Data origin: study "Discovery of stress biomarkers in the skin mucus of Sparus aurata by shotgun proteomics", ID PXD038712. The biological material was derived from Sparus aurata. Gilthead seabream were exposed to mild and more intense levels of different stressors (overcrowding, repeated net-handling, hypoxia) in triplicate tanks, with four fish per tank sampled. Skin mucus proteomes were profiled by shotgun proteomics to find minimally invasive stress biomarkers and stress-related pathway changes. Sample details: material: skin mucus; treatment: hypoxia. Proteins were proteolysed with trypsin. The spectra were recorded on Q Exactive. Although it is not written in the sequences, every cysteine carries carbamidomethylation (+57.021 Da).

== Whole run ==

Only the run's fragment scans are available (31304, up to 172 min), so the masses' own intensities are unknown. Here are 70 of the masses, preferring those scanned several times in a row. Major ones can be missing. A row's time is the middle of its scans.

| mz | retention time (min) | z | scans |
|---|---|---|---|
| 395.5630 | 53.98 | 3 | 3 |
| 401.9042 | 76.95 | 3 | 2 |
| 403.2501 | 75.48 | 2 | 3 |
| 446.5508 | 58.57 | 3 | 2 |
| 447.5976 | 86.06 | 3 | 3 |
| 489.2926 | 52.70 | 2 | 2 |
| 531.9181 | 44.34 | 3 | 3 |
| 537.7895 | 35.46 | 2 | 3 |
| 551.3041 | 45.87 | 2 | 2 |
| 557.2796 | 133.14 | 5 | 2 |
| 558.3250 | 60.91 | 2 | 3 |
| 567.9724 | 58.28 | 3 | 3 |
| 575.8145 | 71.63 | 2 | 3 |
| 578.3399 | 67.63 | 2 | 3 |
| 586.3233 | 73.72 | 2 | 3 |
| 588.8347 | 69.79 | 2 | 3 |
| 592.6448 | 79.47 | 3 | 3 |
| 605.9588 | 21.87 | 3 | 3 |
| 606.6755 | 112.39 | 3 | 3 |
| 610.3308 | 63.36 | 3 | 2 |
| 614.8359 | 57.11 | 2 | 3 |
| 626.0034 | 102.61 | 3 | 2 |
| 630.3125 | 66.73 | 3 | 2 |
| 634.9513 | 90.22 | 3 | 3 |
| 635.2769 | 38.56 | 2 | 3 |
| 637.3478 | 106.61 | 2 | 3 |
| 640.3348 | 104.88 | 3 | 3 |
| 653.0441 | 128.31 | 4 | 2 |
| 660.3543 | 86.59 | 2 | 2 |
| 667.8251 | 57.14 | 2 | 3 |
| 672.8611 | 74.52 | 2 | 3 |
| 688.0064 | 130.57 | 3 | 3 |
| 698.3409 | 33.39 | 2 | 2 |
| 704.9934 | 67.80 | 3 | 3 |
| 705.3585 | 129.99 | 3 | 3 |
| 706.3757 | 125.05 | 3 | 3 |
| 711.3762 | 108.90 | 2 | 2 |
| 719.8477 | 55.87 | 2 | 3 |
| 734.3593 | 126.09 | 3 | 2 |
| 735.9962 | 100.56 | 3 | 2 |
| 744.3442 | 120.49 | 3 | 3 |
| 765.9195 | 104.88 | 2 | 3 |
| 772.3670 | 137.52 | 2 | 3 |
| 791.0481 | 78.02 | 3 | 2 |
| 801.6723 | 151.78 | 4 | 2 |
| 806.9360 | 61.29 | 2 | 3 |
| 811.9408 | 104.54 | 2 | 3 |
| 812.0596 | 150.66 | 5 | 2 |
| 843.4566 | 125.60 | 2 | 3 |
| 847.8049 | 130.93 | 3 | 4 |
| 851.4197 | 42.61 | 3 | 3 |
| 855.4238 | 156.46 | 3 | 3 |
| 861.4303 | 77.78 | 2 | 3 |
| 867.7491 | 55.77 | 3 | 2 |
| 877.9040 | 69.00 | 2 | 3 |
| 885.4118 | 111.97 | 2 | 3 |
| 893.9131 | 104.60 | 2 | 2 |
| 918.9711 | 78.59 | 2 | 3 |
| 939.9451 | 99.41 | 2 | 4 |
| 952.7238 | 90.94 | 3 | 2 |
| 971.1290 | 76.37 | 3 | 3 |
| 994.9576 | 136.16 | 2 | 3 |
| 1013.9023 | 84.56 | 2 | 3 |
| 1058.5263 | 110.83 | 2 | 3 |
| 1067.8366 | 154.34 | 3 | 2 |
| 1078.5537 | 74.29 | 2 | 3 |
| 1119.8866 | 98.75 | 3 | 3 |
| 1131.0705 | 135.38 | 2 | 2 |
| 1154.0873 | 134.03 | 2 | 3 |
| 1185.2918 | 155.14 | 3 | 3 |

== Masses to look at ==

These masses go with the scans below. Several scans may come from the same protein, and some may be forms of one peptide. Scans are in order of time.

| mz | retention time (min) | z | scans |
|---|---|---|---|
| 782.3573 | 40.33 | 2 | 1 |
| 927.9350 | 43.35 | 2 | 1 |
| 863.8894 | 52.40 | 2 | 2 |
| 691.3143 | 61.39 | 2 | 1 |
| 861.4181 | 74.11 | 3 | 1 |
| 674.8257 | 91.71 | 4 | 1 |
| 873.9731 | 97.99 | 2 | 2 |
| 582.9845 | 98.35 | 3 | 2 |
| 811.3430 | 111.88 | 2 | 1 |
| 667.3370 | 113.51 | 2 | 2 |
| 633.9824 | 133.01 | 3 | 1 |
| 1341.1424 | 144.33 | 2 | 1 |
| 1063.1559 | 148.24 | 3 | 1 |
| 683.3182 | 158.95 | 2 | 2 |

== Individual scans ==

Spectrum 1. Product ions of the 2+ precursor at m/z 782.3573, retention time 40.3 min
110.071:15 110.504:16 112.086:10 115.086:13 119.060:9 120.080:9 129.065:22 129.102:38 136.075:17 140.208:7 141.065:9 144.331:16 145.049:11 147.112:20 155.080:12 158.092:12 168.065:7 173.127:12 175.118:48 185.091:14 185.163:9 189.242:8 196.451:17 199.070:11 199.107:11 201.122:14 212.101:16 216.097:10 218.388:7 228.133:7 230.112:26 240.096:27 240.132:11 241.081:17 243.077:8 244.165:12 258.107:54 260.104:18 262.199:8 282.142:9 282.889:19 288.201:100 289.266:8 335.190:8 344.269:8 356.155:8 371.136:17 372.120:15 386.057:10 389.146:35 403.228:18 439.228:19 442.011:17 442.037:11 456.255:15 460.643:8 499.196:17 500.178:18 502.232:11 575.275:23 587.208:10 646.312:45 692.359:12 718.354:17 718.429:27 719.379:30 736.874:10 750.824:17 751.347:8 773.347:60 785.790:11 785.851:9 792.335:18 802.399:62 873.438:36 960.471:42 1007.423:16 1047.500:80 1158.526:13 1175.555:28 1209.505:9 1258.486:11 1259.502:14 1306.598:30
Fragment matches: y1 +R 175.118, y2 +L 288.201, y3 +D 403.228, y5 +GD 575.275, y6 +A 646.312, y8 +GV 802.399, y9 +A 873.438, y10 +S 960.471, y11 +S 1047.500, y12 +Q 1175.555, y13 +M 1306.598, b2 +QE 258.107, b3 +M 389.146, y1-NH3 158.092, y12-NH3 1158.526, b2-H2O 240.096, b2-NH3 241.081, b3-H2O 371.136, b3-NH3 372.120, b4-H2O 499.196, b4-NH3 500.178, b5-NH3 587.208, b13-H2O 1258.486, a2 230.112, prec-H2O^2 773.347, int. AG 129.065, int. QS 216.097, int. AGV 228.133, int. MQ 260.104, Imm-R-NH3 112.086
Peptide matches:
1) QEMQSSAGVAGDDLR 0.99
Protein: Keratin 5 (LOC115584555, A0A671UA90) (or a close relative)

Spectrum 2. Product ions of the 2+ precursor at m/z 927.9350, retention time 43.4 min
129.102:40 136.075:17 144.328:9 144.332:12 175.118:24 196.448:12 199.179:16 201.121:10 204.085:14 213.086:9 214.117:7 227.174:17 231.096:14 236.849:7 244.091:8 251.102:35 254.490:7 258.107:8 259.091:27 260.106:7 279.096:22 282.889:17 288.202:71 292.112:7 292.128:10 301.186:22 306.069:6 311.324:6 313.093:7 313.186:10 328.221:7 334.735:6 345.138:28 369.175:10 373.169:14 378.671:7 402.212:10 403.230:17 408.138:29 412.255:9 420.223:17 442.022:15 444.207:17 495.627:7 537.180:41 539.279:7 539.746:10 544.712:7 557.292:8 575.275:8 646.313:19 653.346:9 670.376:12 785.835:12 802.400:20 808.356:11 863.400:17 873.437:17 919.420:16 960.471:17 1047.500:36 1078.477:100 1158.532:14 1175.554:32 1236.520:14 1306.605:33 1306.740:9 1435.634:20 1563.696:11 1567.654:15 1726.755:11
Compared with scan 1, this peptide measures about 291.16 Da heavier. Shared peaks include scan 1's y5, y6, y8, y9, y10, y11, y12 and y13.
Fragment matches: y1 +R 175.118, y2 +L 288.202, y3 +D 403.230, y5 +GD 575.275, y6 +A 646.313, y8 +GV 802.400, y9 +A 873.437, y10 +S 960.471, y11 +S 1047.500, y12 +Q 1175.554, y13 +M 1306.605, y14 +E 1435.634, y15 +Q 1563.696, y16 +Y 1726.755, b3 +KYQ 420.223, b6 +EMQ 808.356, b15 1567.654, y12-NH3 1158.532, b3-H2O 402.212, prec-NH3^2 919.420, int. AGD 244.091, Imm-Y 136.075
Peptide matches:
1) KYQEMQSSAGVAGDDLR 0.99
Protein: Keratin 5 (LOC115584555, A0A671UA90) (or a close relative)

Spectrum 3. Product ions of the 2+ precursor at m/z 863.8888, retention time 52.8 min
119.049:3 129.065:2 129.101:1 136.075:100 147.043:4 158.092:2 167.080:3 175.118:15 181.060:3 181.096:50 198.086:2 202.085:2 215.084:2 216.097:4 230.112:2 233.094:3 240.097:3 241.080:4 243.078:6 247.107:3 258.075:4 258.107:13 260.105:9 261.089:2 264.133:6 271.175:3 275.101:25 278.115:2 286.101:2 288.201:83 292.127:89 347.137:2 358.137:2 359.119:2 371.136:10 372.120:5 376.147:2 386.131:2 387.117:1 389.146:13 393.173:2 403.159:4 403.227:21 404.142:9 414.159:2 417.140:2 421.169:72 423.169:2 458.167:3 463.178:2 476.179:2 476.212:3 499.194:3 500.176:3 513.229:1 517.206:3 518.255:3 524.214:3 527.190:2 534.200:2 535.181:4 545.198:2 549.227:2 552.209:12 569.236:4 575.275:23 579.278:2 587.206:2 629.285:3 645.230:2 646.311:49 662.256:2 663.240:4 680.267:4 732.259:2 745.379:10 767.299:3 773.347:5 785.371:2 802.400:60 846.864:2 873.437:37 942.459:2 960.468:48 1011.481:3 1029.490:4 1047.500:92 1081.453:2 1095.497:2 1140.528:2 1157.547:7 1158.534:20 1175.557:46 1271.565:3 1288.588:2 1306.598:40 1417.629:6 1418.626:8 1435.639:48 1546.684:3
Compared with scan 2, the neutral mass is about 128.09 Da lighter. Shared peaks include scan 2's y6, y8, y9, y10, y11, y12, y13 and y14. Shifted by that mass: scan 2's b3 to 292.127 (b2 here), b6 to 680.267 (b5 here).
Fragment matches: y1 +R 175.118, y2 +L 288.201, y3 +D 403.227, y4 +D 518.255, y5 +G 575.275, y6 +A 646.311, y7 +V 745.379, y8 +G 802.400, y9 +A 873.437, y10 +S 960.468, y11 +S 1047.500, y12 +Q 1175.557, y13 +M 1306.598, y14 +E 1435.639, b2 +YQ 292.127, b3 +E 421.169, b4 +M 552.209, b5 +Q 680.267, b6 +S 767.299, b10 1081.453, y1-NH3 158.092, y2-NH3 271.175, y6-NH3 629.285, y8-NH3 785.371, y10-H2O 942.459, y11-H2O 1029.490, y12-H2O 1157.547, y12-NH3 1158.534, y12-H2O^2 579.278, y13-H2O 1288.588, y14-H2O 1417.629, y15-NH3 1546.684, y15-H2O^2 773.347, b2-NH3 275.101, b3-H2O 403.159, b3-NH3 404.142, b4-H2O 534.200, b4-NH3 535.181, b5-H2O 662.256, b5-NH3 663.240, a2 264.133, a3 393.173, a4 524.214, int. AG 129.065, int. QS-H2O 198.086, int. QS 216.097, int. QE-CO 230.112, int. EM-CO 233.094, int. QE-H2O 240.097, int. EM-H2O 243.078, int. QE 258.107, int. MQ 260.105, int. EM 261.089, int. MQS 347.137, int. AGDD 359.119, int. QEM-H2O 371.136, int. QEM 389.146, int. EMQS 476.179, int. QEMQ 517.206, Imm-Y 136.075, y14-H2O+i 1418.626
Peptide matches:
1) YQEMQSSAGVAGDDLR 0.99
Protein: Keratin 5 (LOC115584555, A0A671UA90) (or a close relative)

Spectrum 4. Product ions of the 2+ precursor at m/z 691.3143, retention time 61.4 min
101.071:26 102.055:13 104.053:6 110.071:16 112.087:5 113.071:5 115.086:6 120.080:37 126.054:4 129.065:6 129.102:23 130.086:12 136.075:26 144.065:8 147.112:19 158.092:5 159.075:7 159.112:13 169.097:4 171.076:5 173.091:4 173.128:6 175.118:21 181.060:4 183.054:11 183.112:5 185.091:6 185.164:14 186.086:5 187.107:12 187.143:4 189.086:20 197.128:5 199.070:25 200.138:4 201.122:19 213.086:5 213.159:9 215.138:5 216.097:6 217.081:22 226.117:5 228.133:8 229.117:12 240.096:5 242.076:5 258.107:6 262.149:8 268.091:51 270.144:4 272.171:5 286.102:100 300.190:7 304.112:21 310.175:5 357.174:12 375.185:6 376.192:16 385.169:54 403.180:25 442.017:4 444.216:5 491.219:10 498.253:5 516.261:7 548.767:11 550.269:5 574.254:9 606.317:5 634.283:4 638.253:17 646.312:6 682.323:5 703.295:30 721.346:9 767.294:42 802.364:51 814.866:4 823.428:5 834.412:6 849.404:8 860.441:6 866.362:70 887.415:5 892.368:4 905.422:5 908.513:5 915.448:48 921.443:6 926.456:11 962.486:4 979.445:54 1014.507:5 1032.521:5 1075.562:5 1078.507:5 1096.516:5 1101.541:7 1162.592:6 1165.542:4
Fragment matches: y1 +R 175.118, y2 +S 262.149, y3 +N 376.192, y4 +D 491.219, y5 +M[+15.9949] 638.253, y6 +E 767.294, y7 +V 866.362, y8 +I 979.445, y9 +V 1078.507, y10 +S 1165.542, b2 +DT 217.081, b3 +S 304.112, b4 +V 403.180, b5 +I 516.261, y1-NH3 158.092, y5-CH4SO 574.254, y6-CH4SO 703.295, y7-CH4SO 802.364, y8-CH4SO 915.448, y10-CH4SO 1101.541, b2-H2O 199.070, b3-H2O 286.102, b4-H2O 385.169, b5-H2O 498.253, a2 189.086, a4 375.185, int. SV-CO 159.112, int. SV-H2O 169.097, int. VI-CO 185.164, int. SV 187.107, int. VE-CO 201.122, int. VI 213.159, int. VE 229.117, int. SVI 300.190, Imm-E 102.055, Imm-M 104.053, Imm-R-NH3 112.087
Peptide matches:
1) DTSVIVEM[+15.9949]DNSR 0.99
Protein: Keratin 5 (LOC115584555, A0A671UA90) (or a close relative)

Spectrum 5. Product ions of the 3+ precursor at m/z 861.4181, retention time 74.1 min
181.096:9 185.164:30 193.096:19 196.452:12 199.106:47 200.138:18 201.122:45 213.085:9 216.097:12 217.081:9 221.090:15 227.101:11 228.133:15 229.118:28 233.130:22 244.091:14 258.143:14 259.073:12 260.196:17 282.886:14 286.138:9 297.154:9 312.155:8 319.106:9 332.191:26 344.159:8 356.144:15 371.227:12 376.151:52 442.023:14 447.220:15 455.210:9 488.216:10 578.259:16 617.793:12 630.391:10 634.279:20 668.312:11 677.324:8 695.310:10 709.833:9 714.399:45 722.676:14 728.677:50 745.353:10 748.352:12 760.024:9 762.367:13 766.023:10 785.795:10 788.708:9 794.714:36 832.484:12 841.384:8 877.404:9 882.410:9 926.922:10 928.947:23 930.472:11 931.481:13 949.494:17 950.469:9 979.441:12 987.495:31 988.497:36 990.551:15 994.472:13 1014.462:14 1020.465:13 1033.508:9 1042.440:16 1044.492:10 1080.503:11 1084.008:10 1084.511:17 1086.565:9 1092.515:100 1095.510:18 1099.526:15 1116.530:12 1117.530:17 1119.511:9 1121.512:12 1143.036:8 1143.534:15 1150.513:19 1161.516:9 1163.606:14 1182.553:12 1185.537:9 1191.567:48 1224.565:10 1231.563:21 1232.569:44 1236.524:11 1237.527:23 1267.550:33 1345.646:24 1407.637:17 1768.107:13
Fragment matches: y3 +GQK 332.191, y4 +D 447.220, y5 +M 578.259, y6 +V 677.324, y13 1407.637, y17^2 928.947, y20^2 +PTE 1092.515, y21^2 +T 1143.036, y21^3 762.367, y22^2 +P 1191.567, y22^3 794.714, b2 +SL 201.122, y2-NH3 258.143, y13-H2O^2 695.310, y20-NH3^2 1084.008, y22-H2O^2 1182.553, b21-NH3^2 1117.530, int. EGV 286.138, y20-NH3^2+i 1084.511, y21^2+i 1143.534
Peptide matches:
1) SLPTPTEGVRHEQAETTAVMDGQK 0.90
Protein: Methylosome subunit pICln (CLNS1A, A0A671UA57)
Further peaks fit a co-eluting peptide: VEM[+15.9949]IDEGSEPEEVIK (2+), giving b2 229.118, y2 260.196, b3 376.151, y6 714.399, y8 930.472, y9 987.495, y10 1116.530, y11 1231.563

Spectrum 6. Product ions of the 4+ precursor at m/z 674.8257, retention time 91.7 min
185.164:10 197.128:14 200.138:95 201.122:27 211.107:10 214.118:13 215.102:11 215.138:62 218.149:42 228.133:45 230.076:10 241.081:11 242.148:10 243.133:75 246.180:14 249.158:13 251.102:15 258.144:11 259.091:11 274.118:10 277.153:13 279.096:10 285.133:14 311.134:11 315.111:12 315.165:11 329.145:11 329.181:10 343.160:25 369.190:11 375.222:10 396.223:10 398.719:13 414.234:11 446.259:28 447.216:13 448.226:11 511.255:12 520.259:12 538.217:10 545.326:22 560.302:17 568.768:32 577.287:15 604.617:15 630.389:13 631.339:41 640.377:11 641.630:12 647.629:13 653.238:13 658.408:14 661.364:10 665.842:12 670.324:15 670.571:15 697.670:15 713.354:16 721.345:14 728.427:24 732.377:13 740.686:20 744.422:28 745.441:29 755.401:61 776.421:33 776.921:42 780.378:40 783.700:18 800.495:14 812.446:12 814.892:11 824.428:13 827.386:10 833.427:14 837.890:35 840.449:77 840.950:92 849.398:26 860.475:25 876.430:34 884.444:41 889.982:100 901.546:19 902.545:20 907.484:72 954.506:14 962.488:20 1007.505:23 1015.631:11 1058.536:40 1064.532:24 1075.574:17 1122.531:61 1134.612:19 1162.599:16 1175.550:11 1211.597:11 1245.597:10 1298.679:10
Fragment matches: y2 +VK 246.180, y3 +E 375.222, y4 +A 446.259, y5 +V 545.326, y6 +I 658.408, y7 +S 745.441, y8 +D 860.475, y9 +M[+15.9949] 1007.505, y10 +D 1122.531, y10-CH4SO 1058.536, prec-H2O^4 670.324, prec-NH3^4 670.571
Peptide matches:
1) DTSVIVEMDNSRNLDM[+15.9949]DSIVAEVK 0.85
2) something unlisted 0.15
Protein: Keratin 5 (LOC115584555, A0A671UA90) (or a close relative)

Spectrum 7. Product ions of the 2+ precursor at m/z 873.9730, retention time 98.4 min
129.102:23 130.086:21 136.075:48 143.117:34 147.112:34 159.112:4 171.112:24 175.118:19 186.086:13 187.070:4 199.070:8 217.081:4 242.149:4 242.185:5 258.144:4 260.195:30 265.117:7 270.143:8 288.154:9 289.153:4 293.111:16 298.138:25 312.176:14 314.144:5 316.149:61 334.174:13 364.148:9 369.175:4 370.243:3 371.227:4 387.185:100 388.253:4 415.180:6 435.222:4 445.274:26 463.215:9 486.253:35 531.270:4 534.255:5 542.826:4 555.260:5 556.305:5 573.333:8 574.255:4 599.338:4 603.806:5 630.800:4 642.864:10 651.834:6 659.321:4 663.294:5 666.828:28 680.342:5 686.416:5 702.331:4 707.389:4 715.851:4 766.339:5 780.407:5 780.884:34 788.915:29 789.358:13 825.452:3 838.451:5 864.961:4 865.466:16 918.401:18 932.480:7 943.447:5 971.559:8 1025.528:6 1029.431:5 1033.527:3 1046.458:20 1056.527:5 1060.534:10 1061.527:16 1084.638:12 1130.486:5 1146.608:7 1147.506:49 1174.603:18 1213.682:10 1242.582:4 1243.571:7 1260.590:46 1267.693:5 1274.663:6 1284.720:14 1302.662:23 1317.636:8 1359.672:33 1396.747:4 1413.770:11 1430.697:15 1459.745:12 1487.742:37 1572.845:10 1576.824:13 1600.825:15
Fragment matches: y1 +K 147.112, y2 +I 260.195, y3 +Q 388.253, y4 +G 445.274, y5 +Q 573.333, y6 +L 686.416, y8 +RE 971.559, y9 +L 1084.638, y9^2 542.826, y10 +E 1213.682, y11 +A 1284.720, y11^2 642.864, y12 +E 1413.770, y12^2 707.389, y13 +Y 1576.824, y13^2 788.915, y14^2 +V 838.451, b2 +AV 171.112, b3 +Y 334.174, b4 +E 463.215, b5 +A 534.255, b6 +E 663.294, b8 +LR 932.480, b9 +E 1061.527, b10 +L 1174.603, b11 +Q 1302.662, b11^2 651.834, b12 +G 1359.672, b12^2 680.342, b13 +Q 1487.742, b14 +I 1600.825, y1-H2O 129.102, y1-NH3 130.086, y2-H2O 242.185, y3-H2O 370.243, y3-NH3 371.227, y5-NH3 556.305, y11-NH3 1267.693, y12-NH3 1396.747, y13-NH3^2 780.407, a2 143.117, a4 435.222, a9 1033.527, a10 1146.608, a11 1274.663, a13 1459.745, prec-H2O^2 864.961, int. QG 186.086, int. LQ 242.149, int. YE-CO 265.117, int. YE 293.111, int. QGQ 314.144, int. YEA 364.148, Imm-Y 136.075
Peptide matches:
1) AVYEAELRELQGQIK 0.99
Protein: Keratin 5 (LOC115584555, A0A671UA90) (or a close relative)

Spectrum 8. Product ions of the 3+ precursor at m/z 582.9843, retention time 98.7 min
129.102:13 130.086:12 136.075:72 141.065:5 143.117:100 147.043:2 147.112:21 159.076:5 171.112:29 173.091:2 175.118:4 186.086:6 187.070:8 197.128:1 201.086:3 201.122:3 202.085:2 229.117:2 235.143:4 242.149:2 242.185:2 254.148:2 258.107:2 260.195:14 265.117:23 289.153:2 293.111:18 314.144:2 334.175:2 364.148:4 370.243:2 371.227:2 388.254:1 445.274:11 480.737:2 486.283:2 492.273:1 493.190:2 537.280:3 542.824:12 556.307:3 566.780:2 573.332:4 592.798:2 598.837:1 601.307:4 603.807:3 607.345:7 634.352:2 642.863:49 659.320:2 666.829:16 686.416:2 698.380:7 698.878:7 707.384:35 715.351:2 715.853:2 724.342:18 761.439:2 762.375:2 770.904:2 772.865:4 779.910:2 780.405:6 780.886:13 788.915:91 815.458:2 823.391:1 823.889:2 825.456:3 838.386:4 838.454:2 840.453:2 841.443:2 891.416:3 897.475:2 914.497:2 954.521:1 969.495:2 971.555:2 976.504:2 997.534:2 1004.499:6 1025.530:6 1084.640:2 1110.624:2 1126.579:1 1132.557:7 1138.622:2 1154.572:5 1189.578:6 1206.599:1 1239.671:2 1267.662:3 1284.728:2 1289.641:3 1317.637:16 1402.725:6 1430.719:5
The same neutral mass as scan 7, in a different charge state and at about the same time. Shared peaks include scan 7's y8, y9, y9^2, y11, y11^2, y12^2, y13^2 and y14^2.
Fragment matches: y1 +K 147.112, y2 +I 260.195, y3 +Q 388.254, y4 +G 445.274, y5 +Q 573.332, y6 +L 686.416, y7 +E 815.458, y8 +R 971.555, y8^2 486.283, y9 +L 1084.640, y9^2 542.824, y10^2 +E 607.345, y11 +A 1284.728, y11^2 642.863, y12^2 +E 707.384, y13^2 +Y 788.915, y14^2 +V 838.454, b2 +AV 171.112, b3 +Y 334.175, y1-H2O 129.102, y1-NH3 130.086, y2-H2O 242.185, y3-H2O 370.243, y3-NH3 371.227, y5-NH3 556.307, y10-NH3^2 598.837, y11-NH3^2 634.352, y12-H2O^2 698.380, y13-H2O^2 779.910, y13-NH3^2 780.405, a2 143.117, int. EA-CO 173.091, int. QG 186.086, int. EA 201.086, int. LQ 242.149, int. YE-CO 265.117, int. YE 293.111, int. QGQ 314.144, int. YEA 364.148, int. YEAE 493.190, Imm-Y 136.075, y12-H2O^2+i 698.878
Peptide matches:
1) AVYEAELRELQGQIK 0.99
Protein: Keratin 5 (LOC115584555, A0A671UA90) (or a close relative)

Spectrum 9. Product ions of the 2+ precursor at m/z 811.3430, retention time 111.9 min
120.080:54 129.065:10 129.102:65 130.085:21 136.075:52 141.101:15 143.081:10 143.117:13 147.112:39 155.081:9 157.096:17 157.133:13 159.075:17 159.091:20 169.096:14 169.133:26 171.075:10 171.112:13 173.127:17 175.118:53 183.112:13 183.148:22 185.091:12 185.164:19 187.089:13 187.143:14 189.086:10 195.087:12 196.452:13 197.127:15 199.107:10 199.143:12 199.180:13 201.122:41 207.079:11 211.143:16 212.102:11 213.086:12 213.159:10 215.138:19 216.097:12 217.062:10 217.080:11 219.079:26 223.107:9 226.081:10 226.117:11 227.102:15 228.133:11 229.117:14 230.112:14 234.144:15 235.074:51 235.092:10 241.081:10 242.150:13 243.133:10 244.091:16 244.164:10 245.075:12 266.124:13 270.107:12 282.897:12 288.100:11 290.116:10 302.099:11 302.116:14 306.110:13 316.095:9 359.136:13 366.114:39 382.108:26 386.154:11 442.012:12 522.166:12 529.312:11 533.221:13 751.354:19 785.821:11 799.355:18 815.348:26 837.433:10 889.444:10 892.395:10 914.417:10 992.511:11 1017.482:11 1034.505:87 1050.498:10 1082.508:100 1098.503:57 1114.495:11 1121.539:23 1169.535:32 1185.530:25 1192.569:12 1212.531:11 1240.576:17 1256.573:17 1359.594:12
Fragment matches: y1 +R 175.118, y7 815.348, y8 +V 914.417, y10 +PS 1098.503, y11 +S 1185.530, y12 +A 1256.573, b2 +M[+15.9949]S 235.074, b3 +M 366.114, y7-CH4SO 751.354, y10-CH4SO 1034.505, y11-CH4SO 1121.539, y12-CH4SO 1192.569, b2-CH4SO 171.075, b2-H2O 217.062, b3-CH4SO 302.116, a2 207.079, Imm-F 120.080
Peptide matches:
1) M[+15.9949]SMASPSVGSM[+15.9949]FMAR 0.45
2) M[+15.9949]SMASPSVGSMFM[+15.9949]AR 0.35
3) M[+15.9949]SM[+15.9949]ASPSVGSMFMAR 0.10
Protein: Keratin 5 (LOC115584555, A0A671UA90) (or a close relative)

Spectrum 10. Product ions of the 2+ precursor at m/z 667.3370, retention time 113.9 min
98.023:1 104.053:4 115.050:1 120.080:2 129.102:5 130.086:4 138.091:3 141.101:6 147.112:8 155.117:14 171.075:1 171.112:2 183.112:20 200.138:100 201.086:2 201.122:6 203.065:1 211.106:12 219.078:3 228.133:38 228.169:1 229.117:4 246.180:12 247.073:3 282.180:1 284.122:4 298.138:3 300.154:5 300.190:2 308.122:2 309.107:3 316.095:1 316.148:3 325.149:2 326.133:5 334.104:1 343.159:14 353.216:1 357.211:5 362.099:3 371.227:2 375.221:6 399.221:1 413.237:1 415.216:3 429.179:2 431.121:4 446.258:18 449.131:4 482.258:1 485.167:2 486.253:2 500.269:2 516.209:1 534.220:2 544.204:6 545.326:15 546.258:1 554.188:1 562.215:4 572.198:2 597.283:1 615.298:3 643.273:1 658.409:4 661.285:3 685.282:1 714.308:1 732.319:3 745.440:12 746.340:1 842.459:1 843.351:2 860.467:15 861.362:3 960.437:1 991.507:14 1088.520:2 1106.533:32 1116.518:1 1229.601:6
Relative to scan 6, this peptide measures about 1362.61 Da lighter. Shared peaks include scan 6's y2, y3, y4, y5, y6, y7 and y8.
Fragment matches: y1 +K 147.112, y2 +V 246.180, y3 +E 375.221, y4 +A 446.258, y5 +V 545.326, y6 +I 658.409, y7 +S 745.440, y8 +D 860.467, y9 +M 991.507, y10 +D 1106.533, b2 +NL 228.133, b3 +D 343.159, y1-H2O 129.102, y1-NH3 130.086, y2-H2O 228.169, y3-H2O 357.211, y8-H2O 842.459, y10-H2O 1088.520, b2-NH3 211.106, b3-H2O 325.149, b3-NH3 326.133, b5-NH3 572.198, a2 200.138, int. VA 171.112, int. SI-H2O 183.112, int. AE 201.086, int. SI 201.122, int. DS 203.065, int. DM-CO 219.078, int. LD 229.117, int. DM 247.073, int. SIV-H2O 282.180, int. DSI-H2O 298.138, int. VAE 300.154, int. SIV 300.190, int. MDS-H2O 316.095, int. DSI 316.148, int. MDS 334.104, int. DMD 362.099, int. SIVA 371.227, int. VAEV 399.221, int. IVAE 413.237, int. DSIV 415.216, int. DMDS 449.131, Imm-M 104.053
Peptide matches:
1) NLDMDSIVAEVK 0.99
Protein: Keratin 5 (LOC115584555, A0A671UA90) (or a close relative)

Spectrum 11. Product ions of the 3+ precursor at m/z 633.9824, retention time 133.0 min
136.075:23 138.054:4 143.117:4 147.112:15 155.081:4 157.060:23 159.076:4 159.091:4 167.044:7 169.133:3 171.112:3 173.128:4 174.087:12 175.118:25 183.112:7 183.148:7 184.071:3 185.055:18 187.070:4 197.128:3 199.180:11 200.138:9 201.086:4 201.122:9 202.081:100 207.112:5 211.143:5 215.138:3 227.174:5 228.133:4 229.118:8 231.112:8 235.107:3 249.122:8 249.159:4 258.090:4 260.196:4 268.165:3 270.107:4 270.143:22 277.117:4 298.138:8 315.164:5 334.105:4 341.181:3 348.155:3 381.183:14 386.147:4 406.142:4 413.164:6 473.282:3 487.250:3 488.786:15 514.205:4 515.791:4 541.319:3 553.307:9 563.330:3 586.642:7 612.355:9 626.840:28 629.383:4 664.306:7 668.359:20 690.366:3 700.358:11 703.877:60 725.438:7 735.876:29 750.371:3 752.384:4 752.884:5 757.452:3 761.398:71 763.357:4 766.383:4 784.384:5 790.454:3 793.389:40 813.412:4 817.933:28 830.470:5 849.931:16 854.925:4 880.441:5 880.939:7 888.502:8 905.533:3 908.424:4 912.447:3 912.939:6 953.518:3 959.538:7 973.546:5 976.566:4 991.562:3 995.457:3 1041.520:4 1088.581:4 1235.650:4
Fragment matches: y1 +R 175.118, y5 629.383, y7 +YI 905.533, y8 +A 976.566, y8^2 488.786, y9^2 +E 553.307, y10^2 +F 626.840, y11^2 +M[+15.9949] 700.358, y12^2 +A 735.876, y13^2 +D 793.389, y14^2 +I 849.931, b2 +SN 202.081, b3 +I 315.164, y4-NH3 541.319, y5-NH3 612.355, y6-NH3 725.438, y7-NH3 888.502, y8-NH3 959.538, y9-NH3 1088.581, y10-NH3 1235.650, y11-CH4SO^2 668.359, y12-CH4SO^2 703.877, y13-H2O^2 784.384, y14-CH4SO^2 817.933, b2-H2O 184.071, b2-NH3 185.055, b3-NH3 298.138, b4-NH3 413.164, a2 174.087, int. DA-CO 159.076, int. DA 187.070, int. NI-CO 200.138, int. EA 201.086, int. ID-CO 201.122, int. AY-CO 207.112, int. NI 228.133, int. ID 229.118, int. AY 235.107, int. FE-CO 249.122, int. FE 277.117, int. DAM[+15.9949] 334.105, int. FEA 348.155, Imm-Y 136.075
Peptide matches:
1) SNIDAM[+15.9949]FEAYIANLRR 0.99
Protein: Keratin 5 (LOC115584555, A0A671UA90) (or a close relative)

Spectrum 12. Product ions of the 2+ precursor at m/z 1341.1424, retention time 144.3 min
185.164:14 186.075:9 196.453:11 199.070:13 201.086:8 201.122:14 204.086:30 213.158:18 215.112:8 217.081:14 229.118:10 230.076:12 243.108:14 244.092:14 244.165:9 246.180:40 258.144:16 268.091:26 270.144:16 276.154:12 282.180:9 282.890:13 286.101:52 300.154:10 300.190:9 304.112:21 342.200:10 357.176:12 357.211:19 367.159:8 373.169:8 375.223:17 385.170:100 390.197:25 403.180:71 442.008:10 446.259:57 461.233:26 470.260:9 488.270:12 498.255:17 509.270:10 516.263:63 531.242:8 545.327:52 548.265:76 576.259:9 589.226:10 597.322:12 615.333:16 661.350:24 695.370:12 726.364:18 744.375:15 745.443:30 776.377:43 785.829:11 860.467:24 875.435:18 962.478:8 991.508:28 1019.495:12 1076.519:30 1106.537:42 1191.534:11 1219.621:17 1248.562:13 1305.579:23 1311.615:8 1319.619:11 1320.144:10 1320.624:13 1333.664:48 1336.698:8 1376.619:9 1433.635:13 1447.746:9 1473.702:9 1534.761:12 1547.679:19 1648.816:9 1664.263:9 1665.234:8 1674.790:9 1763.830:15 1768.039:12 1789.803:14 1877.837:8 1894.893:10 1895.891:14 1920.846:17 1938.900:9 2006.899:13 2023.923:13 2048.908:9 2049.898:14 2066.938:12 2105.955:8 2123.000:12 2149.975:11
Against scan 6, the neutral mass is about 15.00 Da lighter. Shared peaks include scan 6's y2, y3, y4, y5, y7 and y8.
Fragment matches: y2 +VK 246.180, y3 +E 375.223, y4 +A 446.259, y5 +V 545.327, y7 +SI 745.443, y8 +D 860.467, y9 +M 991.508, y10 +D 1106.537, y11 +L 1219.621, y18 2066.938, b2 +DT 217.081, b3 +S 304.112, b4 +V 403.180, b5 +I 516.263, b6 +V 615.333, b7 +E 744.375, y3-H2O 357.211, y15-NH3 1674.790, y17-NH3 1920.846, y18-H2O 2048.908, y18-NH3 2049.898, b2-H2O 199.070, b3-H2O 286.101, b4-H2O 385.170, b5-H2O 498.255, b6-H2O 597.322, b7-H2O 726.364, a5 488.270, int. VI-CO 185.164, int. AE 201.086, int. SI 201.122, int. VI 213.158, int. VE 229.118, int. DN 230.076, int. SVI-H2O 282.180, int. VAE 300.154, int. SVI 300.190, int. IVE 342.200
Peptide matches:
1) DTSVIVEMDNSRN[+0.9840]LDMDSIVAEVK 0.85
2) something unlisted 0.15
Protein: Keratin 5 (LOC115584555, A0A671UA90) (or a close relative)

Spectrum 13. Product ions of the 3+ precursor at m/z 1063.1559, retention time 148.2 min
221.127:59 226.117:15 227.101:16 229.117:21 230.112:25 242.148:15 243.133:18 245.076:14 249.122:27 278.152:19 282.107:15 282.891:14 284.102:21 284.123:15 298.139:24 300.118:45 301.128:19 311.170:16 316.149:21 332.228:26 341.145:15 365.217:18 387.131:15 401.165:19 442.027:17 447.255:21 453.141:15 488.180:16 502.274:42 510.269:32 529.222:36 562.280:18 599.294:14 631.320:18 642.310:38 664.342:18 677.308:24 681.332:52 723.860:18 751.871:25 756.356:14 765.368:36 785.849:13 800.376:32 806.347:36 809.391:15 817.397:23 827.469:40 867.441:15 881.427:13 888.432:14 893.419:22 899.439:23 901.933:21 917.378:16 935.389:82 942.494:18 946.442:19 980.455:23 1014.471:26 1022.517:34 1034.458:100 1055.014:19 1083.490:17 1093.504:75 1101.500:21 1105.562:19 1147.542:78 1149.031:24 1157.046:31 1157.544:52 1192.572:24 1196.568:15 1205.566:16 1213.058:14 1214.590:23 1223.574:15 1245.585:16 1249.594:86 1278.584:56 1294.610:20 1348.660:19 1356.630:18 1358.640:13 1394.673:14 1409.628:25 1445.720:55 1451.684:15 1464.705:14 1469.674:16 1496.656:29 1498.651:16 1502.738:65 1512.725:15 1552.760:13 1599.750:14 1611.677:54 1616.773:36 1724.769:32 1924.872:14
Fragment matches: y3 +GKK 332.228, y4 +D 447.255, y5 +D 562.280, y6 +D 677.308, y7 +E 806.347, y8 +E 935.389, y9 +V 1034.458, y11 +ML 1278.584, y12 +M 1409.628, y13 +S 1496.656, y14 +D 1611.677, y15 +I 1724.769, y17 +SL 1924.872, y21^2 1149.031, y22^2 +L 1205.566, y27^2 1469.674, b2 +FT 249.122, y8-H2O 917.378, y22-H2O^2 1196.568, a2 221.127, int. PSD-H2O 282.107, int. DSL-H2O 298.139, int. PSD 300.118, int. DSL 316.149, int. TPSD 401.165, int. PSDTQ 529.222, int. PSDTQL 642.310
Peptide matches:
1) FTPSDTQLSAVDSLIDSMMLVEEDDDGKK as its M+1 isotope 0.65
2) FTPSDTQ[+0.9840]LSAVDSLIDSMMLVEEDDDGKK 0.30
Protein: X-ray repair cross-complementing protein 5 (XRCC5, A0A671Z2U8)

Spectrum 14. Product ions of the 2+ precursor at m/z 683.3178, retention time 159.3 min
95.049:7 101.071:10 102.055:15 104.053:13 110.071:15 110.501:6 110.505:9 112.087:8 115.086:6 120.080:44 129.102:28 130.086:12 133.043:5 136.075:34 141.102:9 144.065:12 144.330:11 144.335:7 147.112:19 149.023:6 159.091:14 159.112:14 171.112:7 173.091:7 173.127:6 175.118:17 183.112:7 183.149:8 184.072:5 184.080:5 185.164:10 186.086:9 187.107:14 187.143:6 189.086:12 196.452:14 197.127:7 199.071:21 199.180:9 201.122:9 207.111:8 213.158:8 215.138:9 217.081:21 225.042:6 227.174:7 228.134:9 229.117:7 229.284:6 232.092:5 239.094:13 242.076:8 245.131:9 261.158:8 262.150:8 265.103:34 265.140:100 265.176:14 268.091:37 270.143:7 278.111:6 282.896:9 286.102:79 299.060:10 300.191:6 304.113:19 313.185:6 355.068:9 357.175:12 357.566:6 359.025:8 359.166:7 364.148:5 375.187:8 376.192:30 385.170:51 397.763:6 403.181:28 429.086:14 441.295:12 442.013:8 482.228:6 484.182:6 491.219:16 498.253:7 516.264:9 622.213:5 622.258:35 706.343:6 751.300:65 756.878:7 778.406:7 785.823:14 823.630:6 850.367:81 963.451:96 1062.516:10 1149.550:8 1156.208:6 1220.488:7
Compared with scan 4, this peptide measures about 15.99 Da lighter. The peaks in common include scan 4's b2, b3, b4, b5, y1, y2, y3 and y4. Moved by the same mass: scan 4's y5 to 622.258, y6 to 751.300, y7 to 850.367, y8 to 963.451, y9 to 1062.516.
Fragment matches: y1 +R 175.118, y2 +S 262.150, y3 +N 376.192, y4 +D 491.219, y5 +M 622.258, y6 +E 751.300, y7 +V 850.367, y8 +I 963.451, y8^2 482.228, y9 +V 1062.516, y10 +S 1149.550, b2 +DT 217.081, b3 +S 304.113, b4 +V 403.181, b5 +I 516.264, y3-NH3 359.166, b2-H2O 199.071, b3-H2O 286.102, b4-H2O 385.170, b5-H2O 498.253, a2 189.086, a4 375.187, int. SV-CO 159.112, int. VI-CO 185.164, int. SV 187.107, int. VE-CO 201.122, int. VI 213.158, int. VE 229.117, int. SVI 300.191, Imm-E 102.055, Imm-M 104.053, Imm-R-NH3 112.087
Peptide matches:
1) DTSVIVEMDNSR 0.99
Protein: Keratin 5 (LOC115584555, A0A671UA90) (or a close relative)

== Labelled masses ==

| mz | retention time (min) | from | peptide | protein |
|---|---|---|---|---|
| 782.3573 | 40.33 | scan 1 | QEMQSSAGVAGDDLR | Keratin 5 (A0A671UA90) (or a close relative) |
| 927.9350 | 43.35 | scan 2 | KYQEMQSSAGVAGDDLR | Keratin 5 (A0A671UA90) (or a close relative) |
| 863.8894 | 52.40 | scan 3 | YQEMQSSAGVAGDDLR | Keratin 5 (A0A671UA90) (or a close relative) |
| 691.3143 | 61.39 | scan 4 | DTSVIVEM[+15.9949]DNSR | Keratin 5 (A0A671UA90) (or a close relative) |
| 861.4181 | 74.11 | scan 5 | SLPTPTEGVRHEQAETTAVMDGQK | CLNS1A |
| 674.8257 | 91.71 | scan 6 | DTSVIVEMDNSRNLDM[+15.9949]DSIVAEVK | Keratin 5 (A0A671UA90) (or a close relative) |
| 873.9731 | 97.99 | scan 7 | AVYEAELRELQGQIK | Keratin 5 (A0A671UA90) (or a close relative) |
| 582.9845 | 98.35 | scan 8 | AVYEAELRELQGQIK | Keratin 5 (A0A671UA90) (or a close relative) |
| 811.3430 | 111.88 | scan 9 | M[+15.9949]SMASPSVGSM[+15.9949]FMAR (site uncertain) | Keratin 5 (A0A671UA90) (or a close relative) |
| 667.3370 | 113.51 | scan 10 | NLDMDSIVAEVK | Keratin 5 (A0A671UA90) (or a close relative) |
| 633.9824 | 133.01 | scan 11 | SNIDAM[+15.9949]FEAYIANLRR | Keratin 5 (A0A671UA90) (or a close relative) |
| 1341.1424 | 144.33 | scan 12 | DTSVIVEMDNSRN[+0.9840]LDMDSIVAEVK | Keratin 5 (A0A671UA90) (or a close relative) |
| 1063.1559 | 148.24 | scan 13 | FTPSDTQLSAVDSLIDSMMLVEEDDDGKK as its M+1 isotope (uncertain) | XRCC5 |
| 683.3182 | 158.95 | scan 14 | DTSVIVEMDNSR | Keratin 5 (A0A671UA90) (or a close relative) |

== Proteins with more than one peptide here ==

- Scans 1, 2, 3, 4, 6, 7, 8, 9, 10, 11, 12 and 14: 9 peptides of Keratin 5 (LOC115584555, A0A671UA90). These scans cover residues 58-72, 201-216, 293-331 and 352-368 of its 561 residues.